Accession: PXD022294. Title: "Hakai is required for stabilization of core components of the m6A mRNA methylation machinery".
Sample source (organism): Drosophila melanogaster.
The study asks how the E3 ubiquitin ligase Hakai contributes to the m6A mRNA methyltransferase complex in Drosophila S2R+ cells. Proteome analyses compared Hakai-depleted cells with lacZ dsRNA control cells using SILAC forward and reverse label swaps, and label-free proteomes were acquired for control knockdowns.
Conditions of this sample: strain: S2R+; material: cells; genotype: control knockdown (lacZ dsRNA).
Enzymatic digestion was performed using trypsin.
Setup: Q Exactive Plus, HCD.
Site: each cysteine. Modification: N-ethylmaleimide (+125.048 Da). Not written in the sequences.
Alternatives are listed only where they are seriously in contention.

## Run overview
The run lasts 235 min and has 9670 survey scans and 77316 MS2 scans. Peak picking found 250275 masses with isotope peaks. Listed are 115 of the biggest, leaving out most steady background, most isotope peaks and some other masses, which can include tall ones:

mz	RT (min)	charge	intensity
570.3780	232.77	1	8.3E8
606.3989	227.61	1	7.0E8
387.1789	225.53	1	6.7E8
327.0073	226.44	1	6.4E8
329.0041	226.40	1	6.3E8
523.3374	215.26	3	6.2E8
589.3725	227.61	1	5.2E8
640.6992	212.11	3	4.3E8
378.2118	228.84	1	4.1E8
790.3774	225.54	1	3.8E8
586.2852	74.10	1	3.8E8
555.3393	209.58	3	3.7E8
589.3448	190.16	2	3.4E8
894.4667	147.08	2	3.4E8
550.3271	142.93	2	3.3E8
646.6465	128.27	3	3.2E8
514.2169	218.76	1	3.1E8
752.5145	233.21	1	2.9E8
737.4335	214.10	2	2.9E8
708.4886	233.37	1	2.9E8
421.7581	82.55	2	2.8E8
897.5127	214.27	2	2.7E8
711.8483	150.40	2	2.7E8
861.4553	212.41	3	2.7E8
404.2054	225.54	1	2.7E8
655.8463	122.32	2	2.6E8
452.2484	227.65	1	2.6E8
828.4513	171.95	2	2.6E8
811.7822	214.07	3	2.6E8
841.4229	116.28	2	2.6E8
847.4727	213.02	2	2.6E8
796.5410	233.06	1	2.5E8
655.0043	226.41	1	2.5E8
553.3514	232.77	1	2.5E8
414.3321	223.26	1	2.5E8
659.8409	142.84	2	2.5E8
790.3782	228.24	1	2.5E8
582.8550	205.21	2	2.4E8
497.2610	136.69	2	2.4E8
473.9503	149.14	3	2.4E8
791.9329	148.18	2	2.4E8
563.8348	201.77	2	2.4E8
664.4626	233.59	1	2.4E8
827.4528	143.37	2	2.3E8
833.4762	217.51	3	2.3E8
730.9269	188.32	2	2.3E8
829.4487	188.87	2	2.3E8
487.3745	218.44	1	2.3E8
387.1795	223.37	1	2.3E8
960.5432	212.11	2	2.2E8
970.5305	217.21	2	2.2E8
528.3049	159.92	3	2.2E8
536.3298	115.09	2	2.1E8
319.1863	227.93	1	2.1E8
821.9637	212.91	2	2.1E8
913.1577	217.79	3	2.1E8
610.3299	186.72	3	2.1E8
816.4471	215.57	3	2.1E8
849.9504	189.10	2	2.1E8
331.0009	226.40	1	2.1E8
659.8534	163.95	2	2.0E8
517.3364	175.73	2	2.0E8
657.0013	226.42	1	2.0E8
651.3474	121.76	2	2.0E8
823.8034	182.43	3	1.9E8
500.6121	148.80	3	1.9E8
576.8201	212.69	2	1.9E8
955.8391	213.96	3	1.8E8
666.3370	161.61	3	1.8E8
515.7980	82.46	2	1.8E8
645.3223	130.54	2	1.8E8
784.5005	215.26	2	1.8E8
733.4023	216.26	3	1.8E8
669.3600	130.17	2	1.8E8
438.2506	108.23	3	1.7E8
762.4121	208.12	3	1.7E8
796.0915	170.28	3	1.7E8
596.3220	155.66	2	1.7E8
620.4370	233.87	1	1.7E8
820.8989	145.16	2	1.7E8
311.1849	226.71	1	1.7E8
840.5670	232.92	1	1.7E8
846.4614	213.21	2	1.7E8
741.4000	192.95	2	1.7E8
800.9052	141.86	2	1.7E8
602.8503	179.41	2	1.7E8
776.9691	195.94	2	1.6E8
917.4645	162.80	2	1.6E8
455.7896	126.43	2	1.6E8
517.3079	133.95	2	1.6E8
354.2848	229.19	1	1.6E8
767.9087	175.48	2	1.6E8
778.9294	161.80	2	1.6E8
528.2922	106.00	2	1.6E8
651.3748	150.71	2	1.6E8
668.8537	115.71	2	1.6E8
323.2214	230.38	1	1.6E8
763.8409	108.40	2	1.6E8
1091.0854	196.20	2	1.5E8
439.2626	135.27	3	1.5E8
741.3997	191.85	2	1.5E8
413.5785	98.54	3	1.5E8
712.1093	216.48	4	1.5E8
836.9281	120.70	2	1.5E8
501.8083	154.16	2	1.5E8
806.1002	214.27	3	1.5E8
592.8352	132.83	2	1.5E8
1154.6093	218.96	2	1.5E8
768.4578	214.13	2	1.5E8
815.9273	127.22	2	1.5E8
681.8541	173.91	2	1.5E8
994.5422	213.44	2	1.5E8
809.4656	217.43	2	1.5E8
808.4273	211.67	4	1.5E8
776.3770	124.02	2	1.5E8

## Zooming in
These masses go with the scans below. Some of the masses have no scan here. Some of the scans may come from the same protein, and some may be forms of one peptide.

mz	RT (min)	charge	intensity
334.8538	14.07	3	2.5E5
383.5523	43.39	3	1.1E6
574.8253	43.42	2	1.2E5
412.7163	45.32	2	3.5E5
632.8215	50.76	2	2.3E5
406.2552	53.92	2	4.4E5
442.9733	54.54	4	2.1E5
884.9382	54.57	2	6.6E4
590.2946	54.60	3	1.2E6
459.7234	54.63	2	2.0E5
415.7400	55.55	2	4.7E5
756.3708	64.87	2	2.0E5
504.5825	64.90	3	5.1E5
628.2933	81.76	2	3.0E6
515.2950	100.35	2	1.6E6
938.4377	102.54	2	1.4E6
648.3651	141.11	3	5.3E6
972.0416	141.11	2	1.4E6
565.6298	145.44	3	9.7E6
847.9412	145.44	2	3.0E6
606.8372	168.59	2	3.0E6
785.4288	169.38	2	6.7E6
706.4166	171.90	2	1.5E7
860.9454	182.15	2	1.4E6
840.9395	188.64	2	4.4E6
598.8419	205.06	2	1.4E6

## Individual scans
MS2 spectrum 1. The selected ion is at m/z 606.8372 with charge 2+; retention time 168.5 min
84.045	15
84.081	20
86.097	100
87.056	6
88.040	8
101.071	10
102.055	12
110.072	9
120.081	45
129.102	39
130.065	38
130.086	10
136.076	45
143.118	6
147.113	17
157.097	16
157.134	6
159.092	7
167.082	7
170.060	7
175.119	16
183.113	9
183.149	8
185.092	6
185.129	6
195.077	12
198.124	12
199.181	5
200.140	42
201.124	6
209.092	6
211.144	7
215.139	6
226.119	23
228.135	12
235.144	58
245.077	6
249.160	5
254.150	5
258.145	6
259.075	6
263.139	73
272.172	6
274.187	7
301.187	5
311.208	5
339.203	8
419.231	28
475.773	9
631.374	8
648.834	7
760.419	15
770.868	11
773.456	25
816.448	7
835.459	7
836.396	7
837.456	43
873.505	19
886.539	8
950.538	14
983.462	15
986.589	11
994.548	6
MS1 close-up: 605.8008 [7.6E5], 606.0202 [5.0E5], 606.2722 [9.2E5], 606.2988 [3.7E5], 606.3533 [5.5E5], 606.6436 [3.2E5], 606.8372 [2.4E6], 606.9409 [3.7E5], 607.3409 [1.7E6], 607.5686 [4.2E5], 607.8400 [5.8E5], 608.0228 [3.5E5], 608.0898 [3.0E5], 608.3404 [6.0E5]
Leading candidate: VYLPLM(ox)GYIK, probability 90%
Annotation: 84.081 is imm. K-NH3, 86.097 is imm. L/I, 129.102 is y1-H2O, 130.086 is y1-NH3, 136.076 is imm. Y, 147.113 is y1, 235.144 is a2, 263.139 is b2, 419.231 is y7++, 475.773 is y8++, 773.456 is y7-CH4SO, 837.456 is y7, 886.539 is y8-CH4SO, 950.538 is y8

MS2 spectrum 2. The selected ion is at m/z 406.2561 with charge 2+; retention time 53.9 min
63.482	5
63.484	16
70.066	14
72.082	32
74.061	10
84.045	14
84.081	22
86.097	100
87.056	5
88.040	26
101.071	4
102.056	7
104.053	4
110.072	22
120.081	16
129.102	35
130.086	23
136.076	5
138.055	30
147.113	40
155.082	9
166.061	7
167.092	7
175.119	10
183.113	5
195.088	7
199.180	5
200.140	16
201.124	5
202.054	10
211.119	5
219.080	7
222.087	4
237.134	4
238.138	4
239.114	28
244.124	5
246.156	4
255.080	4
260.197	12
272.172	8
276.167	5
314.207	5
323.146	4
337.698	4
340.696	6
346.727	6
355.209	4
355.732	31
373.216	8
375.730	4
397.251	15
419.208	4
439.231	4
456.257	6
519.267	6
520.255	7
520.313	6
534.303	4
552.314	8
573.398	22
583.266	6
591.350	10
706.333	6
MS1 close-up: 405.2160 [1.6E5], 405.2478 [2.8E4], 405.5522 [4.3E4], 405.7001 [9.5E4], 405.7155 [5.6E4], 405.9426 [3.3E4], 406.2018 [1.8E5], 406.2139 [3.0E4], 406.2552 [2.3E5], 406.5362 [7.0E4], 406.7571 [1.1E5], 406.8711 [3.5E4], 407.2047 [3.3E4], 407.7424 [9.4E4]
Leading candidate: THSLLLK, probability 99%
Annotation: 74.061 is a1, 84.081 is imm. K-NH3, 86.097 is imm. L/I, 110.072 is imm. H, 129.102 is y1-H2O, 130.086 is y1-NH3, 147.113 is y1, 183.113 is int(SL-H2O), 201.124 is int(SL), 211.119 is a2, 239.114 is b2, 260.197 is y2, 314.207 is int(SLL), 346.727 is y6-H2O++, 355.732 is y6++, 397.251 is precursor-H2O++, 439.231 is b4, 534.303 is b5-H2O, 552.314 is b5, 573.398 is y5

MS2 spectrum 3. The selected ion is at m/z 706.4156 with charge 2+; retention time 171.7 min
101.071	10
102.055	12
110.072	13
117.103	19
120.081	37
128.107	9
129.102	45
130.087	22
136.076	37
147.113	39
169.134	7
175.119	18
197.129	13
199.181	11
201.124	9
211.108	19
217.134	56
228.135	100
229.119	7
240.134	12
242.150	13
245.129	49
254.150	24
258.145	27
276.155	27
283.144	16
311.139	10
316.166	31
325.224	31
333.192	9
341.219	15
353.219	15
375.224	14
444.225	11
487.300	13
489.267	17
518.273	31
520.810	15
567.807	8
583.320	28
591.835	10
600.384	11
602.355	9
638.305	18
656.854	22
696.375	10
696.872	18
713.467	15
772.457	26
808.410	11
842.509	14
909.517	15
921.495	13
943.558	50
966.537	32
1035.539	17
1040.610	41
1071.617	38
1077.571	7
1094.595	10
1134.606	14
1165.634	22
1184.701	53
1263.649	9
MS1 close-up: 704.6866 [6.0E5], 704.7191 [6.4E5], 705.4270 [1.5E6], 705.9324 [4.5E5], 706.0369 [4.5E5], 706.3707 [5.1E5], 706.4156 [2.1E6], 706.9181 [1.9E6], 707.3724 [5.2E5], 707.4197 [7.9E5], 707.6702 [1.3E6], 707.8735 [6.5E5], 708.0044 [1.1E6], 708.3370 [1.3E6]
Leading candidate: VQIQTELLNVVR, probability 99%
Annotation: 101.071 is imm. Q, 102.055 is imm. E, 175.119 is y1, 211.108 is b2-NH3, 228.135 is b2, 341.219 is b3, 487.300 is y4, 600.384 is y5, 713.467 is y6, 842.509 is y7, 943.558 is y8, 1071.617 is y9, 1184.701 is y10

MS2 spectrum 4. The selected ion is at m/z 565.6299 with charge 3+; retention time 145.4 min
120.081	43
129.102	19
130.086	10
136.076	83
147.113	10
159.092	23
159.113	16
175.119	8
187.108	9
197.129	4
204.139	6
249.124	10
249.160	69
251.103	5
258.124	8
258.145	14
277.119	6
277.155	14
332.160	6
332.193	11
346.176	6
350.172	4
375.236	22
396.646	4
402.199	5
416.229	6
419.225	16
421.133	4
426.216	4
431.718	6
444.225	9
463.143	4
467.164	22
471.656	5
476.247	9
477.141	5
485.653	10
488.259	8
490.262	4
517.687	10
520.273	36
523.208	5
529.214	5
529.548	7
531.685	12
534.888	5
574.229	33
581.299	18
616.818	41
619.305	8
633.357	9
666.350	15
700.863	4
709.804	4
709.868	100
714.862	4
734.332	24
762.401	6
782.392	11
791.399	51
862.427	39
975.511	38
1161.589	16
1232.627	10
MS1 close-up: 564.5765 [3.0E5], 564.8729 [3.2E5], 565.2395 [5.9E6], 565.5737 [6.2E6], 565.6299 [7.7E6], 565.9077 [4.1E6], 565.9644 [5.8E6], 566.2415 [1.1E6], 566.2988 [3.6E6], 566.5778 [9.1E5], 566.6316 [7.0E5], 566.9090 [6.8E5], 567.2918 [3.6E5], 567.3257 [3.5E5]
Leading candidate: IYSVAWLKDEDISR, probability 99%
Annotation: 136.076 is imm. Y, 159.092 is imm. W, 159.113 is int(SV-CO), 175.119 is y1, 187.108 is int(SV), 249.160 is a2, 251.103 is int(YS), 258.124 is int(AW), 258.145 is int(SVA), 277.155 is b2, 332.160 is int(YSV-H2O), 346.176 is b3-H2O, 350.172 is int(YSV), 375.236 is y3, 431.718 is y7++, 444.225 is int(SVAW), 488.259 is y8++, 490.262 is y4, 581.299 is y9++, 616.818 is y10++, 619.305 is y5, 666.350 is y11++, 700.863 is y12-H2O++, 709.868 is y12++, 734.332 is y6, 782.392 is y13-H2O++, 791.399 is y13++, 862.427 is y7, 975.511 is y8, 1161.589 is y9, 1232.627 is y10

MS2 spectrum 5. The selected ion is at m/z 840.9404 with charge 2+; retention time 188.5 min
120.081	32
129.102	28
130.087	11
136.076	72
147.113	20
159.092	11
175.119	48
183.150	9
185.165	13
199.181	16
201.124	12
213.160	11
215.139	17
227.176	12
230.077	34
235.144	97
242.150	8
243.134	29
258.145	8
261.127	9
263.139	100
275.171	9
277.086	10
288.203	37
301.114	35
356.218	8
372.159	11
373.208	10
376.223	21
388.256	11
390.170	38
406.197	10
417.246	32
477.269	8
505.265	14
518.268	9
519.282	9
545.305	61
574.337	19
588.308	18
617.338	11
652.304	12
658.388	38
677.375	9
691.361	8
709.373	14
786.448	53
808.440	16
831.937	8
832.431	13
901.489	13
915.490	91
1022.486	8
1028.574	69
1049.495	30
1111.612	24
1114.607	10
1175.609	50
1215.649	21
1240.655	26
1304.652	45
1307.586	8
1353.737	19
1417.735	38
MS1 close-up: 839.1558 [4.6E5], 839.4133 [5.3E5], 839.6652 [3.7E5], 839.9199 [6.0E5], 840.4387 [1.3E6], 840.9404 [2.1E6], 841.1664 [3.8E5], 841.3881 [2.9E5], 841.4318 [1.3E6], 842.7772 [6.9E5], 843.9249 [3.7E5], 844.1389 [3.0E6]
Leading candidate: YVLEM(ox)LEQIQELR at M+1, probability 99%
Annotation: 136.076 is imm. Y, 175.119 is y1, 185.165 is int(VL-CO), 213.160 is int(VL), 215.139 is int(LE-CO), 235.144 is a2, 242.150 is int(QI), 243.134 is int(LE), 261.127 is int(M(ox)L), 263.139 is b2, 277.086 is int(EM(ox)), 288.203 is y2, 372.159 is int(LEM(ox)-H2O), 376.223 is b3, 390.170 is int(LEM(ox)), 417.246 is y3, 477.269 is a4, 505.265 is b4, 545.305 is y4, 588.308 is y9++, 652.304 is b5, 658.388 is y5, 677.375 is y11-CH4SO++, 709.373 is y11++, 786.448 is y6, 808.440 is precursor-CH4SO++, 915.490 is y7, 1022.486 is b8, 1028.574 is y8, 1111.612 is y9-CH4SO, 1175.609 is y9, 1240.655 is y10-CH4SO, 1304.652 is y10, 1353.737 is y11-CH4SO, 1417.735 is y11

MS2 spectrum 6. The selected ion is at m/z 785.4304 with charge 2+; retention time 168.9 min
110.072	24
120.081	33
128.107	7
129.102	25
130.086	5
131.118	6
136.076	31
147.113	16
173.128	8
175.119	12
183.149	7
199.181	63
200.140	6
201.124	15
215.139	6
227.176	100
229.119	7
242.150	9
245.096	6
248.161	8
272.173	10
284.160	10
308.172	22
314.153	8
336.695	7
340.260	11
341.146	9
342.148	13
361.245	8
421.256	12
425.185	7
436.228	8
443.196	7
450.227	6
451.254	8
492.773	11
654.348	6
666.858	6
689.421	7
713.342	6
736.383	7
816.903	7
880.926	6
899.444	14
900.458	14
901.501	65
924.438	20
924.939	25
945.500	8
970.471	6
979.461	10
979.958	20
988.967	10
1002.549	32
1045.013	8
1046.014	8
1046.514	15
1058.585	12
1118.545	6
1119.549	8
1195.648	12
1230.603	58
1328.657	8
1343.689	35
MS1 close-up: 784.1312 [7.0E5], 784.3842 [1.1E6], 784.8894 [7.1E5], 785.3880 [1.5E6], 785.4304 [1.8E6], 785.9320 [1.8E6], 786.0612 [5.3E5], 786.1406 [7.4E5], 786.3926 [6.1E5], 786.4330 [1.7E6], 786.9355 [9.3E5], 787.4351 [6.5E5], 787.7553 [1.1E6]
Leading candidate: ILICTPDQSIITK, probability 99%
Annotation: 129.102 is y1-H2O, 130.086 is y1-NH3, 147.113 is y1, 173.128 is int(SI-CO), 199.181 is a2, 201.124 is int(SI), 215.139 is int(IT), 227.176 is b2, 248.161 is y2, 314.153 is int(IC-CO), 340.260 is b3, 341.146 is int(PDQ), 342.148 is int(IC), 361.245 is y3, 425.185 is int(ICT-H2O), 443.196 is int(ICT), 451.254 is y8++, 492.773 is y9-H2O++, 654.348 is int(PDQSII), 689.421 is y6, 901.501 is y8, 1002.549 is y9, 1230.603 is y10, 1343.689 is y11

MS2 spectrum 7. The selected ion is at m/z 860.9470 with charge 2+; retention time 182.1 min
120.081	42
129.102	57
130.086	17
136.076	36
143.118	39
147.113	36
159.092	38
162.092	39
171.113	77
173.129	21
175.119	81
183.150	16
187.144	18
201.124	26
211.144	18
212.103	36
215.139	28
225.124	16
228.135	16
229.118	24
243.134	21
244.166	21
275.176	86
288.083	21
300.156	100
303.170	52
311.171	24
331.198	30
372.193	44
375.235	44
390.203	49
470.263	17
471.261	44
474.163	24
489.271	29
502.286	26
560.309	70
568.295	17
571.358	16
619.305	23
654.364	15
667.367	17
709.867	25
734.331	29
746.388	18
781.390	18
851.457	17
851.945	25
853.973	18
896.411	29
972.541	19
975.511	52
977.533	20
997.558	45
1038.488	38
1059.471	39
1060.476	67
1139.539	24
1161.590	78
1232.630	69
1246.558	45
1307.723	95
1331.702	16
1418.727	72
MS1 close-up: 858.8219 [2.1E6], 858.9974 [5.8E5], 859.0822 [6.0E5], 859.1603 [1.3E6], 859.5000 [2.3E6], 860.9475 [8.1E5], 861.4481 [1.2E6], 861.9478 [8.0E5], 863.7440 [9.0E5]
Against scan 4, the neutral mass is about 26.01 Da heavier. The peaks in common include scan 4's y1, y3, y5, y6, y8, y9, y10 and y12++. Shifted by that mass: that scan's b2 to 303.170.
Leading candidate: (+26)-IYSVAWLKDEDISR, probability 90%
Annotation: 136.076 is imm. Y, 143.118 is int(VA-CO), 159.092 is imm. W, 171.113 is int(VA), 173.129 is int(IS-CO), 175.119 is y1, 201.124 is int(IS), 229.118 is int(DI), 275.176 is a2, 303.170 is b2, 372.193 is b3-H2O, 375.235 is y3, 390.203 is b3, 471.261 is b4-H2O, 489.271 is b4, 560.309 is b5, 619.305 is y5, 709.867 is y12++, 734.331 is y6, 746.388 is b6, 851.945 is precursor-H2O++, 975.511 is y8, 1161.590 is y9, 1232.630 is y10, 1331.702 is y11, 1418.727 is y12

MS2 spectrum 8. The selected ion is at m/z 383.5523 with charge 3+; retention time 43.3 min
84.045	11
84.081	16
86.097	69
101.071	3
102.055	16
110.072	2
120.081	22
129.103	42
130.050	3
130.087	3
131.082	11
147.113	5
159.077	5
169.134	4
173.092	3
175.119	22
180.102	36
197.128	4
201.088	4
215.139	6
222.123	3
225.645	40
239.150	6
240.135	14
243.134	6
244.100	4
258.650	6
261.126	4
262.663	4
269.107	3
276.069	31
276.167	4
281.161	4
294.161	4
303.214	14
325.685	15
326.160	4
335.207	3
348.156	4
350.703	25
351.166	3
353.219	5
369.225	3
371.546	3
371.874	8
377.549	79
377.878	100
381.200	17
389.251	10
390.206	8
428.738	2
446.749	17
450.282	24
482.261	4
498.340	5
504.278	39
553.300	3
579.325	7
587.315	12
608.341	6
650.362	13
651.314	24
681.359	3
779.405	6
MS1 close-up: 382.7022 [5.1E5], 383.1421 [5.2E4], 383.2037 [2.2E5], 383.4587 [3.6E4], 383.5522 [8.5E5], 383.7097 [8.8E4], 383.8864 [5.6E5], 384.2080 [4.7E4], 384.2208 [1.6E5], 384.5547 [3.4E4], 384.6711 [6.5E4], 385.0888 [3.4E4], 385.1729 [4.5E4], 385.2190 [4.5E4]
Leading candidate: QKIEAEFKR, probability 99%
Annotation: 84.045 is imm. E-H2O, 84.081 is imm. K-NH3, 86.097 is imm. L/I, 101.071 is a1, 102.055 is imm. E, 120.081 is b2-H2O++, 173.092 is int(EA-CO), 175.119 is y1, 201.088 is int(EA), 215.139 is int(IE-CO), 225.645 is y3++, 239.150 is b2-H2O, 240.135 is b2-NH3, 243.134 is int(IE), 281.161 is y4-H2O++, 303.214 is y2, 325.685 is y5++, 348.156 is int(AEF), 353.219 is b3-NH3, 377.549 is precursor-H2O+++, 377.878 is precursor-NH3+++, 381.200 is y6-H2O++, 390.206 is y6++, 446.749 is y7++, 450.282 is y3, 482.261 is b4-NH3, 553.300 is b5-NH3, 579.325 is y4, 650.362 is y5, 681.359 is b6-H2O, 779.405 is y6

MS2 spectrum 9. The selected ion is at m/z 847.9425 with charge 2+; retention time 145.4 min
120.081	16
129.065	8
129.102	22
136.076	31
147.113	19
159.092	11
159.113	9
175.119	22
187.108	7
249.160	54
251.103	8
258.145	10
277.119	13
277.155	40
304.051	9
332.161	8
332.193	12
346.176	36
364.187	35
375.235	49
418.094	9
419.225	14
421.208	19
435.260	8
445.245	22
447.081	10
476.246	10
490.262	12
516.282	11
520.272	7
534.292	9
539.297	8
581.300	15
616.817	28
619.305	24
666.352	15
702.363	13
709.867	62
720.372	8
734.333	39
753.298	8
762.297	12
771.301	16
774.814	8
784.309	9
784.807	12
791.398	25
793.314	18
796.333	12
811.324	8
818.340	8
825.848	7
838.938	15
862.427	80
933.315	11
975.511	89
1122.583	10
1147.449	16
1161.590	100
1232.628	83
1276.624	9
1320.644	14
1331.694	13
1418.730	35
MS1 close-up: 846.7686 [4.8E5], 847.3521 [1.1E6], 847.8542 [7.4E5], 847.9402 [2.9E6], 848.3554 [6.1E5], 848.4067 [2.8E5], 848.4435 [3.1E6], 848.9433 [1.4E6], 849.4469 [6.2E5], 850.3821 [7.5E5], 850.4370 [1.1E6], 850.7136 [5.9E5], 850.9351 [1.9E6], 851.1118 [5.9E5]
Same neutral mass as scan 4, in a different charge state and at about the same time. The peaks in common include that scan's y8, y9, y9++, y10, y10++, y11++, y12++ and y13++.
Leading candidate: IYSVAWLKDEDISR, probability 99%
Annotation: 136.076 is imm. Y, 159.092 is imm. W, 159.113 is int(SV-CO), 175.119 is y1, 187.108 is int(SV), 249.160 is a2, 251.103 is int(YS), 258.145 is int(SVA), 277.155 is b2, 346.176 is b3-H2O, 364.187 is b3, 375.235 is y3, 421.208 is int(YSVA), 445.245 is b4-H2O, 490.262 is y4, 516.282 is b5-H2O, 534.292 is b5, 581.300 is y9++, 616.817 is y10++, 619.305 is y5, 666.352 is y11++, 702.363 is b6-H2O, 709.867 is y12++, 720.372 is b6, 734.333 is y6, 791.398 is y13++, 838.938 is precursor-H2O++, 862.427 is y7, 975.511 is y8, 1161.590 is y9, 1232.628 is y10, 1320.644 is b11, 1331.694 is y11, 1418.730 is y12

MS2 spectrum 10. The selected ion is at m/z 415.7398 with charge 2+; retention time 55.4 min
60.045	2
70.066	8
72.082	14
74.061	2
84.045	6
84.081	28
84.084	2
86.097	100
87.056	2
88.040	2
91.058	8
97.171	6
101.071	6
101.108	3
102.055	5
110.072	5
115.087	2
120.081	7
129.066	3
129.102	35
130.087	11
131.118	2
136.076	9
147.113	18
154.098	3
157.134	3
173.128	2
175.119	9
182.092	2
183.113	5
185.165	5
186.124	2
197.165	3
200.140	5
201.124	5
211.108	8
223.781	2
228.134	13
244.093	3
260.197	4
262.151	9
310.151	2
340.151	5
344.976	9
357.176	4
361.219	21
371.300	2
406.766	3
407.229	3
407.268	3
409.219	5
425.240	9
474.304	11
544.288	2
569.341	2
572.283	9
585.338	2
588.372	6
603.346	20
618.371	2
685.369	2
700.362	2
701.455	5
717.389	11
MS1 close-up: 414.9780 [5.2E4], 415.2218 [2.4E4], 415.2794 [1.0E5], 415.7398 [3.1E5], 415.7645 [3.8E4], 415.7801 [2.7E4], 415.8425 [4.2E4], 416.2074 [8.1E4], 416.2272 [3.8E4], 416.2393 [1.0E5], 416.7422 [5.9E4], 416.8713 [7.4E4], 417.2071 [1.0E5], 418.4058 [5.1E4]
Leading candidate: LNELVSR, probability 99%
Annotation: 60.045 is imm. S, 72.082 is imm. V, 84.045 is imm. E-H2O, 86.097 is imm. L/I, 87.056 is imm. N, 102.055 is imm. E, 175.119 is y1, 200.140 is a2, 211.108 is b2-NH3, 228.134 is b2, 244.093 is int(NE), 262.151 is y2, 340.151 is b3-NH3, 357.176 is b3, 361.219 is y3, 407.229 is precursor-NH3++, 474.304 is y4, 585.338 is y5-H2O, 603.346 is y5, 700.362 is y6-NH3, 717.389 is y6

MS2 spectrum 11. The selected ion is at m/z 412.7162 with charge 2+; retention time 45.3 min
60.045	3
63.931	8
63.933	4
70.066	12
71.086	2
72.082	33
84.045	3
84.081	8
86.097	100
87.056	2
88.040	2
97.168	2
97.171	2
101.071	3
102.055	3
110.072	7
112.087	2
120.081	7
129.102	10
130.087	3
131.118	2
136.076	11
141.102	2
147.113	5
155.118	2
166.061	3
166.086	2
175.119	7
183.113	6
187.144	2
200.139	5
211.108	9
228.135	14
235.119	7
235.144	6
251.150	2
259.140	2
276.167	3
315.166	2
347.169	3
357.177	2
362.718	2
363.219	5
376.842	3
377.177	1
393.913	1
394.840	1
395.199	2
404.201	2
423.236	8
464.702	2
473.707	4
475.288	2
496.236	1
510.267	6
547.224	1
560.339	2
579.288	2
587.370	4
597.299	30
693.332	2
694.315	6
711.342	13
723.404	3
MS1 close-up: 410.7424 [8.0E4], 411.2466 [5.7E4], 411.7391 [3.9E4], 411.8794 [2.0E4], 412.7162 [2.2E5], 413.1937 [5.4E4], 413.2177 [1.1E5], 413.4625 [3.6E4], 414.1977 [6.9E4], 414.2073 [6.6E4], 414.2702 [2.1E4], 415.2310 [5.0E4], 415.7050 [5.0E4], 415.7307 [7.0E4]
Leading candidate: LNSSFTR, probability 99%
Annotation: 60.045 is imm. S, 86.097 is imm. L/I, 87.056 is imm. N, 112.087 is imm. R-NH3, 120.081 is imm. F, 175.119 is y1, 200.139 is a2, 211.108 is b2-NH3, 228.135 is b2, 259.140 is y2-NH3, 276.167 is y2, 315.166 is b3, 347.169 is y6-H2O++, 404.201 is precursor-NH3++, 423.236 is y3, 510.267 is y4, 579.288 is y5-H2O, 597.299 is y5, 693.332 is y6-H2O, 694.315 is y6-NH3, 711.342 is y6

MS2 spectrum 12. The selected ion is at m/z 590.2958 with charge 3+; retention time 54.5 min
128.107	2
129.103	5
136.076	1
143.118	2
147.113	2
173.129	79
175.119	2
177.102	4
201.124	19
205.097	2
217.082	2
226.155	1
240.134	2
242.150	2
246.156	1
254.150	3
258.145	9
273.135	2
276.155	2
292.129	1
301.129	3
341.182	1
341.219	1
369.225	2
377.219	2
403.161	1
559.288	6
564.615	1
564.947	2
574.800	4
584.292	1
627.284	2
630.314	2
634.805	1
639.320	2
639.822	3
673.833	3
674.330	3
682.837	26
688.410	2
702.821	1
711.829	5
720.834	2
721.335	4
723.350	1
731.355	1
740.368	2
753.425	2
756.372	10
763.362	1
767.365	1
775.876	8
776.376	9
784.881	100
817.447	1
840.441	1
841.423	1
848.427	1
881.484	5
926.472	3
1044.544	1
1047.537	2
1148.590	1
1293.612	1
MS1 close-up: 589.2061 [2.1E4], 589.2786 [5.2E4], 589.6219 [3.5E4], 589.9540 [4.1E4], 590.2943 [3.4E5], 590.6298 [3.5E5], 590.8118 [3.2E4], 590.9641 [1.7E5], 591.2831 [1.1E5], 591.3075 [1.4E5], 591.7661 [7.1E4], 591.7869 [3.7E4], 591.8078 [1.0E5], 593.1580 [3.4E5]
Leading candidate: SLGFSETTEERQKEK, probability 99%
Annotation: 129.103 is y1-H2O, 147.113 is y1, 173.129 is a2, 177.102 is int(GF-CO), 201.124 is b2, 205.097 is int(GF), 217.082 is int(SE), 240.134 is b3-H2O, 258.145 is b3, 276.155 is y2, 292.129 is int(GFS), 574.800 is y9++, 584.292 is precursor-H2O+++, 630.314 is y10-H2O++, 639.320 is y10++, 639.822 is y10++ iso1, 673.833 is y11-H2O++, 674.330 is y11-H2O++ iso1, 682.837 is y11++, 688.410 is y5, 756.372 is y12++, 775.876 is y13-H2O++, 776.376 is y13-H2O++ iso1, 784.881 is y13++, 817.447 is y6, 841.423 is y14++, 1047.537 is y8, 1148.590 is y9

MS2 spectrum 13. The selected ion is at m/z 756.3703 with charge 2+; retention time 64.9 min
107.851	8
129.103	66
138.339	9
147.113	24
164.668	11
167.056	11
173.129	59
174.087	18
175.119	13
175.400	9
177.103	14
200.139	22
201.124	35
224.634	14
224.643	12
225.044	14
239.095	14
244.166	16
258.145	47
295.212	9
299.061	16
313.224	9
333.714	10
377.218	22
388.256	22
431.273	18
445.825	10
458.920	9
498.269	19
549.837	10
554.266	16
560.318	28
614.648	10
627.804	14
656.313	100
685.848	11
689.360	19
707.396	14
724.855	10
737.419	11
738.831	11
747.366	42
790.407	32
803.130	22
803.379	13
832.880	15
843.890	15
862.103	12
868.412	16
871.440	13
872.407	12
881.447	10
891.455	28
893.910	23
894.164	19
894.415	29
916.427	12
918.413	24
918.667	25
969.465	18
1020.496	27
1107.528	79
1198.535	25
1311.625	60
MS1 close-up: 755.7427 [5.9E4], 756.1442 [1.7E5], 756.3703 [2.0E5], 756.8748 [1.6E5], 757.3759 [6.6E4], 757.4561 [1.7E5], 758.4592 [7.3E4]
Compared with scan 12, the neutral mass is about 257.14 Da lighter. Recurring here: that scan's b2, b3 and y1. Moved by the same mass, divided by the ion's charge: scan 12's y5 to 431.273 (y3 here), y6 to 560.318 (y4 here), y8 to 790.407 (y6 here), y9 to 891.455 (y7 here), y11++ to 554.266 (y9++ here).
Leading candidate: SLGFSETTEERQK, probability 99%
Annotation: 129.103 is y1-H2O, 147.113 is y1, 173.129 is a2, 201.124 is b2, 258.145 is b3, 431.273 is y3, 554.266 is y9++, 560.318 is y4, 627.804 is y10++, 656.313 is y11++, 689.360 is y5, 747.366 is precursor-H2O++, 790.407 is y6, 891.455 is y7, 1020.496 is y8, 1107.528 is y9, 1311.625 is y11

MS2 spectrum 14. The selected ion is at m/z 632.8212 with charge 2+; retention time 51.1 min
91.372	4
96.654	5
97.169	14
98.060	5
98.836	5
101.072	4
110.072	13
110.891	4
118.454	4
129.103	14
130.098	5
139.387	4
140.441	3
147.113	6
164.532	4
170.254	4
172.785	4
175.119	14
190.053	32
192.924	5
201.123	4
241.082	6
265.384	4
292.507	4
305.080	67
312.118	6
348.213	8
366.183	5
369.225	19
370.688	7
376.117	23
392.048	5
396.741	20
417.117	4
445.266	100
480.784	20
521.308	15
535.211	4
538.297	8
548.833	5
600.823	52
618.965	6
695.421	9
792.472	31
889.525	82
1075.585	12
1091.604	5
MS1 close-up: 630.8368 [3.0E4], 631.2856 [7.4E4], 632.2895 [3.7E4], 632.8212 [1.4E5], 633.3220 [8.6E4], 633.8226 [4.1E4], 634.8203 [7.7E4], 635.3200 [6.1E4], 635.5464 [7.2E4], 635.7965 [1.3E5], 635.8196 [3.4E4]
Leading candidate: (ac)-M(ox)DAPPPTKPPR, probability 99%
Annotation: 175.119 is y1, 190.053 is b1, 241.082 is b2-CH4SO, 305.080 is b2, 312.118 is b3-CH4SO, 348.213 is y6++, 369.225 is y3, 376.117 is b3, 396.741 is y7++, 445.266 is y8++, 480.784 is y9++, 521.308 is int(PPPTK), 538.297 is y10++, 600.823 is precursor-CH4SO++, 695.421 is y6, 792.472 is y7, 889.525 is y8, 1075.585 is y10

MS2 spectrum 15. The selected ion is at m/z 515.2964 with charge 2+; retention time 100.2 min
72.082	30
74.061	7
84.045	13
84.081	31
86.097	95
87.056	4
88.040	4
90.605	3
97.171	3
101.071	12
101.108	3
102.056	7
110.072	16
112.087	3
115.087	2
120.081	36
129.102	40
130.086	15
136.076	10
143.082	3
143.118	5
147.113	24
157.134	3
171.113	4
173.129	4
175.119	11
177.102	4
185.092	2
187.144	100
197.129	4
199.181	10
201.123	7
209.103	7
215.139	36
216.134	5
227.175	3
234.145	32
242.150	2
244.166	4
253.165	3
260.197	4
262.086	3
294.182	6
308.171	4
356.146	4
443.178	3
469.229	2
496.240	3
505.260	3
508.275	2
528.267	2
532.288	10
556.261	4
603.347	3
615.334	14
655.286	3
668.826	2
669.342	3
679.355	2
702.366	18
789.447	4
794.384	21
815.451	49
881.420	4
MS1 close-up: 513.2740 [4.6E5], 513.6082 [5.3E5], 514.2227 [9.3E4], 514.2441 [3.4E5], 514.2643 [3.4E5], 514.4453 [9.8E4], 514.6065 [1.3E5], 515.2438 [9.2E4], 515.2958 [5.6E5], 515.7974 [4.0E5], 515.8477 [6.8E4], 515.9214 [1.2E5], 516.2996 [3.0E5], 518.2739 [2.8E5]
Leading candidate: TIISPEEIK, probability 99%
Annotation: 74.061 is a1, 84.045 is imm. E-H2O, 84.081 is imm. K-NH3, 86.097 is imm. L/I, 101.108 is imm. K, 102.056 is imm. E, 129.102 is y1-H2O, 130.086 is y1-NH3, 147.113 is y1, 173.129 is int(IS-CO), 185.092 is int(SP), 187.144 is a2, 197.129 is b2-H2O, 199.181 is int(II-CO), 201.123 is int(IS), 215.139 is b2, 227.175 is int(II), 260.197 is y2, 308.171 is y5++, 356.146 is int(PEE), 443.178 is int(SPEE), 469.229 is int(PEEI), 615.334 is y5, 702.366 is y6, 815.451 is y7

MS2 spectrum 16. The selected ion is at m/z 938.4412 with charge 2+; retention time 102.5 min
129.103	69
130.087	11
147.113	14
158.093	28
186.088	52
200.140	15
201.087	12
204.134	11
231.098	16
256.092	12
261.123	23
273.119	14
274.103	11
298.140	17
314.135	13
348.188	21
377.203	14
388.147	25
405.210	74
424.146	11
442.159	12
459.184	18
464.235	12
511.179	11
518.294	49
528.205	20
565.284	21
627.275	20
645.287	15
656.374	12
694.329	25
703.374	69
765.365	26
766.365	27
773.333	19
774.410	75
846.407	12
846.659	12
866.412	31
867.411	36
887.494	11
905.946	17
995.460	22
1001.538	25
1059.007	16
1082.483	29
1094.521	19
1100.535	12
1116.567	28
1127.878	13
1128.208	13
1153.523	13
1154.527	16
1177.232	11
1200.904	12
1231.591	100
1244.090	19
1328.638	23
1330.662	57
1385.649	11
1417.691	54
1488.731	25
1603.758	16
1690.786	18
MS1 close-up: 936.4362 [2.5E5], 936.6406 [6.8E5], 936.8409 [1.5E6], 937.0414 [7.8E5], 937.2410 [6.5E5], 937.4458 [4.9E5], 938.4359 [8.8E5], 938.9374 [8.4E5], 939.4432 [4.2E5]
Leading candidate: NASDASVDDNLAGQLGGSGK, probability 99%
Annotation: 129.103 is y1-H2O, 130.087 is y1-NH3, 147.113 is y1, 158.093 is a2, 186.088 is b2, 204.134 is y2, 256.092 is b3-NH3, 273.119 is b3, 274.103 is int(ASD), 348.188 is y4, 388.147 is b4, 405.210 is y5, 442.159 is b5-NH3, 459.184 is b5, 518.294 is y6, 528.205 is b6-H2O, 627.275 is b7-H2O, 645.287 is b7, 703.374 is y8, 774.410 is y9, 887.494 is y10, 1001.538 is y11, 1116.567 is y12, 1231.591 is y13, 1330.662 is y14, 1417.691 is y15, 1488.731 is y16, 1603.758 is y17, 1690.786 is y18

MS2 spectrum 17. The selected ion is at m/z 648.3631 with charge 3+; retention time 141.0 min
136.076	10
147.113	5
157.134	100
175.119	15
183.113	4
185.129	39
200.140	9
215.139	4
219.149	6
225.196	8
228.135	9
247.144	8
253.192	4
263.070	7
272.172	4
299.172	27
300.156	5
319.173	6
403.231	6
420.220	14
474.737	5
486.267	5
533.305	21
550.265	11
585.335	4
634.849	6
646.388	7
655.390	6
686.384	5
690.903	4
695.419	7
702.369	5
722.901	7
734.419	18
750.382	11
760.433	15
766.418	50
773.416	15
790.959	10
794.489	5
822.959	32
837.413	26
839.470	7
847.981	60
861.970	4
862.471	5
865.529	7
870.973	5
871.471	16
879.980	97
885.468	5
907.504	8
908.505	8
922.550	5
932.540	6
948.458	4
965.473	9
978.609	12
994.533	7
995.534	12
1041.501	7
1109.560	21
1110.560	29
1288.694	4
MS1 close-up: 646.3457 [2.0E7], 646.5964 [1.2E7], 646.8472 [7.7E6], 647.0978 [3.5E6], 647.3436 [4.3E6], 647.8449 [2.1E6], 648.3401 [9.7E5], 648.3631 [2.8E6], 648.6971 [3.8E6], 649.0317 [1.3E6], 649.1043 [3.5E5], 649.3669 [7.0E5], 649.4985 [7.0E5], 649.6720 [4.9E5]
Leading candidate: ALNLSRPLLQSTVM(ox)VER, probability 99%
Annotation: 157.134 is a2, 175.119 is y1, 185.129 is b2, 200.140 is int(LN-CO), 228.135 is int(LN), 299.172 is b3, 403.231 is y3, 486.267 is y4-CH4SO, 550.265 is y4, 585.335 is y5-CH4SO, 655.390 is b6, 686.384 is y6-CH4SO, 690.903 is y12-CH4SO++, 722.901 is y12++, 734.419 is y13-CH4SO++, 750.382 is y6, 766.418 is y13++, 773.416 is y7-CH4SO, 790.959 is y14-CH4SO++, 822.959 is y14++, 837.413 is y7, 847.981 is y15-CH4SO++, 865.529 is b8, 870.973 is y15-H2O++, 871.471 is y15-NH3++, 879.980 is y15++, 965.473 is y8, 978.609 is b9, 1288.694 is y11

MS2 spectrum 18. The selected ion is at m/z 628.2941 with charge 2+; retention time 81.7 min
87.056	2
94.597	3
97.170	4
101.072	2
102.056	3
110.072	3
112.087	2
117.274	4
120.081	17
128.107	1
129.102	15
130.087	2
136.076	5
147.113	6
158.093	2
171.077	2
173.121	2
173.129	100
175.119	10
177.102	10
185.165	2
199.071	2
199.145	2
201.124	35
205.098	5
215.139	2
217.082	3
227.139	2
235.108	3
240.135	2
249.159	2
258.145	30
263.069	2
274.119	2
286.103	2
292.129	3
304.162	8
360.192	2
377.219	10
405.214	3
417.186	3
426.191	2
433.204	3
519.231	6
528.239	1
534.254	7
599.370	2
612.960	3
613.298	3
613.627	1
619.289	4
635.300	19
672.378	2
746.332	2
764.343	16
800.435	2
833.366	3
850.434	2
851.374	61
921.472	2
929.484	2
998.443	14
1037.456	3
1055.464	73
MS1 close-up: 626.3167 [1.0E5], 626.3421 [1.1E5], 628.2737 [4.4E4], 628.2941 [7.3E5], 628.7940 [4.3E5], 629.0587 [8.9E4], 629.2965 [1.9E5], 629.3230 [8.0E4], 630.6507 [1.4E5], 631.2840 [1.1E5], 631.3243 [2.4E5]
Compared with scan 13, the neutral mass is about 256.15 Da lighter. Shared peaks include that scan's b2 and b3. Shifted by that mass: that scan's y3 to 175.119 (y1 here), y4 to 304.162 (y2 here), y5 to 433.204 (y3 here), y6 to 534.254 (y4 here), y7 to 635.300 (y5 here).
Leading candidate: SLGFSETTEER, probability 99%
Annotation: 102.056 is imm. E, 112.087 is imm. R-NH3, 120.081 is imm. F, 158.093 is y1-NH3, 173.129 is a2, 175.119 is y1, 177.102 is int(GF-CO), 199.071 is int(SE-H2O), 201.124 is b2, 205.098 is int(GF), 217.082 is int(SE), 235.108 is int(FS), 240.135 is b3-H2O, 258.145 is b3, 274.119 is int(GFS-H2O), 292.129 is int(GFS), 304.162 is y2, 377.219 is a4, 405.214 is b4, 417.186 is y7-H2O++, 426.191 is y7++, 433.204 is y3, 519.231 is y9-H2O++, 528.239 is y9++, 534.254 is y4, 619.289 is precursor-H2O++, 635.300 is y5, 746.332 is y6-H2O, 764.343 is y6, 833.366 is y7-H2O, 851.374 is y7, 998.443 is y8, 1037.456 is y9-H2O, 1055.464 is y9

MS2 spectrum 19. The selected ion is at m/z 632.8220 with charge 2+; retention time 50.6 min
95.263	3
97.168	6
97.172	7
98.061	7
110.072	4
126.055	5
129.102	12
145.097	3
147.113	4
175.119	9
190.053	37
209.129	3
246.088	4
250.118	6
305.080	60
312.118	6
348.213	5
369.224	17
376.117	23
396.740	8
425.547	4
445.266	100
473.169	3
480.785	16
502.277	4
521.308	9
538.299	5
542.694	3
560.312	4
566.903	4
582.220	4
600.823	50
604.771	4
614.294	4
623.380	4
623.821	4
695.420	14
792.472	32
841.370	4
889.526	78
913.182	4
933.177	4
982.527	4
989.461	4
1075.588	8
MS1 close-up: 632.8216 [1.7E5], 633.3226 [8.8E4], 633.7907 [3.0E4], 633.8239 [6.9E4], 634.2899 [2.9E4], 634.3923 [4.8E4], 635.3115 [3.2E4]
Same precursor as scan 14 and at about the same time. Recurring here: that scan's y6++, y7, y7++, y8, y8++, y9++, y10 and y10++.
Leading candidate: (ac)-M(ox)DAPPPTKPPR, probability 99%
Annotation: 175.119 is y1, 190.053 is b1, 305.080 is b2, 312.118 is b3-CH4SO, 348.213 is y6++, 369.224 is y3, 376.117 is b3, 396.740 is y7++, 445.266 is y8++, 473.169 is b4, 480.785 is y9++, 521.308 is int(PPPTK), 538.299 is y10++, 600.823 is precursor-CH4SO++, 623.821 is precursor-H2O++, 695.420 is y6, 792.472 is y7, 889.526 is y8, 1075.588 is y10

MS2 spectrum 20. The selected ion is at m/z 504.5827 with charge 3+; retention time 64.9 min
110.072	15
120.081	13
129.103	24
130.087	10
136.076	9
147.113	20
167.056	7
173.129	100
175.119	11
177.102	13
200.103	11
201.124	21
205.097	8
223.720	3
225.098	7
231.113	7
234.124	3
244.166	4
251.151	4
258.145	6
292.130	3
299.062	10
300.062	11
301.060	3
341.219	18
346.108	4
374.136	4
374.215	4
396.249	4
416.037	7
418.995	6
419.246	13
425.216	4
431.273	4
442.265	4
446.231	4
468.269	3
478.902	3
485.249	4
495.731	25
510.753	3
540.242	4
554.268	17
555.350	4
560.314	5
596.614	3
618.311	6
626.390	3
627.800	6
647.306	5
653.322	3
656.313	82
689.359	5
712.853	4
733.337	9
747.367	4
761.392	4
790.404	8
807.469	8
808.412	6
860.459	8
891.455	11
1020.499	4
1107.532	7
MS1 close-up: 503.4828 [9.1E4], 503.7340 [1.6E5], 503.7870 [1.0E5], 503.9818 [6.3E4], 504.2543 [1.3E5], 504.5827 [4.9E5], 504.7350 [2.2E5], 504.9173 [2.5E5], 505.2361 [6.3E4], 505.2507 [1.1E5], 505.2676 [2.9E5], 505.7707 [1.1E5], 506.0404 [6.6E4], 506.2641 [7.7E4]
The same neutral mass as scan 13, at another charge and at about the same time. Recurring here: that scan's y5, y6, y7, y8, y9, y9++, y10++ and y11++.
Leading candidate: SLGFSETTEERQK, probability 99%
Annotation: 120.081 is imm. F, 129.103 is y1-H2O, 130.087 is y1-NH3, 147.113 is y1, 173.129 is a2, 177.102 is int(GF-CO), 201.124 is b2, 205.097 is int(GF), 258.145 is b3, 292.130 is int(GFS), 431.273 is y3, 446.231 is y7++, 510.753 is y8++, 554.268 is y9++, 560.314 is y4, 627.800 is y10++, 647.306 is y11-H2O++, 656.313 is y11++, 689.359 is y5, 712.853 is y12++, 790.404 is y6, 891.455 is y7, 1020.499 is y8, 1107.532 is y9
Apparently also in the isolation window: DGPNALTPPK/2 at m/z 505.27, with 244.166 is y2, 341.219 is y3, 442.265 is y4, 555.350 is y5, 626.390 is y6

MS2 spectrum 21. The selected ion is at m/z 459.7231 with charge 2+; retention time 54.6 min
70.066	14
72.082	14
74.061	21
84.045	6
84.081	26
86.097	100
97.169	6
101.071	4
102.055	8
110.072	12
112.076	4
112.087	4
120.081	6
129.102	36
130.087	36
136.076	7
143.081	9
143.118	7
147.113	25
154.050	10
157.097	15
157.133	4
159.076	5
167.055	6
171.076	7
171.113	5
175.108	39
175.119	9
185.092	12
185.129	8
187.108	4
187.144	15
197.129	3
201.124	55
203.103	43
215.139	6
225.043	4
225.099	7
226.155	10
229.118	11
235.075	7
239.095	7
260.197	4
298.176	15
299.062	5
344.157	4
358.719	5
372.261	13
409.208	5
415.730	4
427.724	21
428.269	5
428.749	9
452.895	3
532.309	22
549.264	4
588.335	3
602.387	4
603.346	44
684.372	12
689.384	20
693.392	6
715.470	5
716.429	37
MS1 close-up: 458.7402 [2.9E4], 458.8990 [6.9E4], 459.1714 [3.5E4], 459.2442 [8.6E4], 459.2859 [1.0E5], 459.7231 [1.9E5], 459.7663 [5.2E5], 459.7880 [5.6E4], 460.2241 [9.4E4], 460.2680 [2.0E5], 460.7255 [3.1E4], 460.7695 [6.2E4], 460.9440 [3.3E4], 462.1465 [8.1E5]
Leading candidate: SM(ox)FKFDK, probability 85%
Annotation: 84.081 is imm. K-NH3, 120.081 is imm. F, 129.102 is y1-H2O, 130.087 is y1-NH3, 147.113 is y1, 171.076 is b2-CH4SO, 235.075 is b2, 409.208 is y3, 427.724 is precursor-CH4SO++, 684.372 is y5

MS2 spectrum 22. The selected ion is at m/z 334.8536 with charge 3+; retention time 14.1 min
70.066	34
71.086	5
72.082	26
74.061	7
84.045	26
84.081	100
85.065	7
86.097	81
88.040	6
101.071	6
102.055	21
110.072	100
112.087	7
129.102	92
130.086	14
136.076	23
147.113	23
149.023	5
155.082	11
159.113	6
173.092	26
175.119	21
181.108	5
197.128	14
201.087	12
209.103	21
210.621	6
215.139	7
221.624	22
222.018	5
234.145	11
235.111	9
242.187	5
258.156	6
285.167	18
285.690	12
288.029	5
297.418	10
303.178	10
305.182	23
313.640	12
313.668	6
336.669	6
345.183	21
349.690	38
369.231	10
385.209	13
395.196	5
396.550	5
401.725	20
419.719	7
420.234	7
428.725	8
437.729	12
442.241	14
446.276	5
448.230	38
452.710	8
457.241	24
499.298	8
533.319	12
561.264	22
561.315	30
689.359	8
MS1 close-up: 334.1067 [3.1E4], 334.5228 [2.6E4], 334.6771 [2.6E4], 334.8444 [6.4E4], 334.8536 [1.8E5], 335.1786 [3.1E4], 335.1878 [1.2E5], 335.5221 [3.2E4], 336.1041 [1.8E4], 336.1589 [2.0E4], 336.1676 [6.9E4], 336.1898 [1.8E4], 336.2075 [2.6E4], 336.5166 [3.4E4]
Leading candidate: RQYLHASK, probability 99%
Annotation: 74.061 is y1++, 84.045 is imm. Q-NH3, 84.081 is imm. K-NH3, 86.097 is imm. L/I, 101.071 is imm. Q, 110.072 is imm. H, 112.087 is imm. R-NH3, 129.102 is y1-H2O, 130.086 is y1-NH3, 136.076 is imm. Y, 147.113 is y1, 181.108 is int(HA-CO), 209.103 is int(HA), 221.624 is y4++, 234.145 is y2, 285.167 is b2, 305.182 is y3, 349.690 is b5++, 385.209 is b6++, 419.719 is b7-H2O++, 420.234 is a3, 428.725 is b7++, 442.241 is y4, 448.230 is b3, 533.319 is a4, 561.315 is b4

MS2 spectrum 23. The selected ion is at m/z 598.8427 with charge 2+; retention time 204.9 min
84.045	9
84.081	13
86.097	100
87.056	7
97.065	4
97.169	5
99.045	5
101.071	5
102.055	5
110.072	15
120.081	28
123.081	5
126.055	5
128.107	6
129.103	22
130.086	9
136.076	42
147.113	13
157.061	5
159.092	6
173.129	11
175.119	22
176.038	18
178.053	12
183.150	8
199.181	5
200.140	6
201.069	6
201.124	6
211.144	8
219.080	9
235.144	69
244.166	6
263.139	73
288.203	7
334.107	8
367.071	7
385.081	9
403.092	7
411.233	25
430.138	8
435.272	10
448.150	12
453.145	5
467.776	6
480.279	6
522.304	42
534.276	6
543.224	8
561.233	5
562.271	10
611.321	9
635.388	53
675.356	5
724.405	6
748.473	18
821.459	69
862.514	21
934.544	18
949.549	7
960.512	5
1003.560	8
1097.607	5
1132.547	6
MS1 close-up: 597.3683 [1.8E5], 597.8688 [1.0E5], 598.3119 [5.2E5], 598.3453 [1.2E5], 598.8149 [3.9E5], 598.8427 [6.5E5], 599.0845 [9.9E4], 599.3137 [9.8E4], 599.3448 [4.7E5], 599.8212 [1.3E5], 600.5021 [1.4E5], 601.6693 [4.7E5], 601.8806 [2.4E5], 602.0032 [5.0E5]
Relative to scan 1, the neutral mass is about 15.99 Da lighter. Recurring here: scan 1's b2 and y1. Moved by the same mass, divided by the ion's charge: that scan's y7 to 821.459, y7++ to 411.233, y8 to 934.544, y8++ to 467.776.
Leading candidate: VYLPLMGYIK, probability 99%
Annotation: 84.081 is imm. K-NH3, 86.097 is imm. L/I, 129.103 is y1-H2O, 130.086 is y1-NH3, 136.076 is imm. Y, 147.113 is y1, 183.150 is int(LP-CO), 211.144 is int(LP), 235.144 is a2, 263.139 is b2, 411.233 is y7++, 467.776 is y8++, 480.279 is y4, 562.271 is int(PLMGY), 611.321 is y5, 675.356 is int(PLMGYI), 724.405 is y6, 821.459 is y7, 934.544 is y8, 1097.607 is y9

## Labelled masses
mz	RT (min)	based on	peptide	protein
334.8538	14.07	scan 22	RQYLHASK	Sec8
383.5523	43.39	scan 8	QKIEAEFKR	Sec8
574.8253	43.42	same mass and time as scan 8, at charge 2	QKIEAEFKR	Sec8
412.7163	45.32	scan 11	LNSSFTR	Sec8
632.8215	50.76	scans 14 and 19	(ac)-M(ox)DAPPPTKPPR	Sec8
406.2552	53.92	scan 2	THSLLLK	Sec8
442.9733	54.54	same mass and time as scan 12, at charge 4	SLGFSETTEERQKEK	Sec8
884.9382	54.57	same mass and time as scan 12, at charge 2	SLGFSETTEERQKEK	Sec8
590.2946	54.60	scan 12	SLGFSETTEERQKEK	Sec8
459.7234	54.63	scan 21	SM(ox)FKFDK	Sec8
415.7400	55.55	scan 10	LNELVSR	Sec8
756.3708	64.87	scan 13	SLGFSETTEERQK	Sec8
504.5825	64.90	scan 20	SLGFSETTEERQK	Sec8
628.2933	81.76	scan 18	SLGFSETTEER	Sec8
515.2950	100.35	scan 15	TIISPEEIK	Sec8
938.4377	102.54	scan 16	NASDASVDDNLAGQLGGSGK	Sec8
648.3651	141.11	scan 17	ALNLSRPLLQSTVM(ox)VER	Sec8
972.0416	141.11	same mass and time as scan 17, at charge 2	ALNLSRPLLQSTVM(ox)VER	Sec8
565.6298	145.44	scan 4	IYSVAWLKDEDISR	Sec8
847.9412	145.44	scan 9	IYSVAWLKDEDISR	Sec8
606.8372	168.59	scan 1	VYLPLM(ox)GYIK	Sec8
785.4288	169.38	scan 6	ILICTPDQSIITK	Sec8
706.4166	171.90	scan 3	VQIQTELLNVVR	Sec8
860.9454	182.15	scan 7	(+26)-IYSVAWLKDEDISR	Sec8
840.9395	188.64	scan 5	YVLEM(ox)LEQIQELR at M+1	Sec8
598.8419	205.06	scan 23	VYLPLMGYIK	Sec8

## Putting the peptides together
- Scans 1, 2, 3, 4, 5, 6, 7, 8, 9, 10, 11, 12, 13, 14, 15, 16, 17, 18, 19, 20, 21, 22 and 23: 18 peptides of Exocyst complex component 4 (Sec8, Q9VNH6). These scans cover residues 1-11, 32-55, 60-66, 125-137, 150-157, 222-228, 302-313, 348-354, 429-435, 454-473, 490-512, 565-590 and 641-654 of its 985 residues.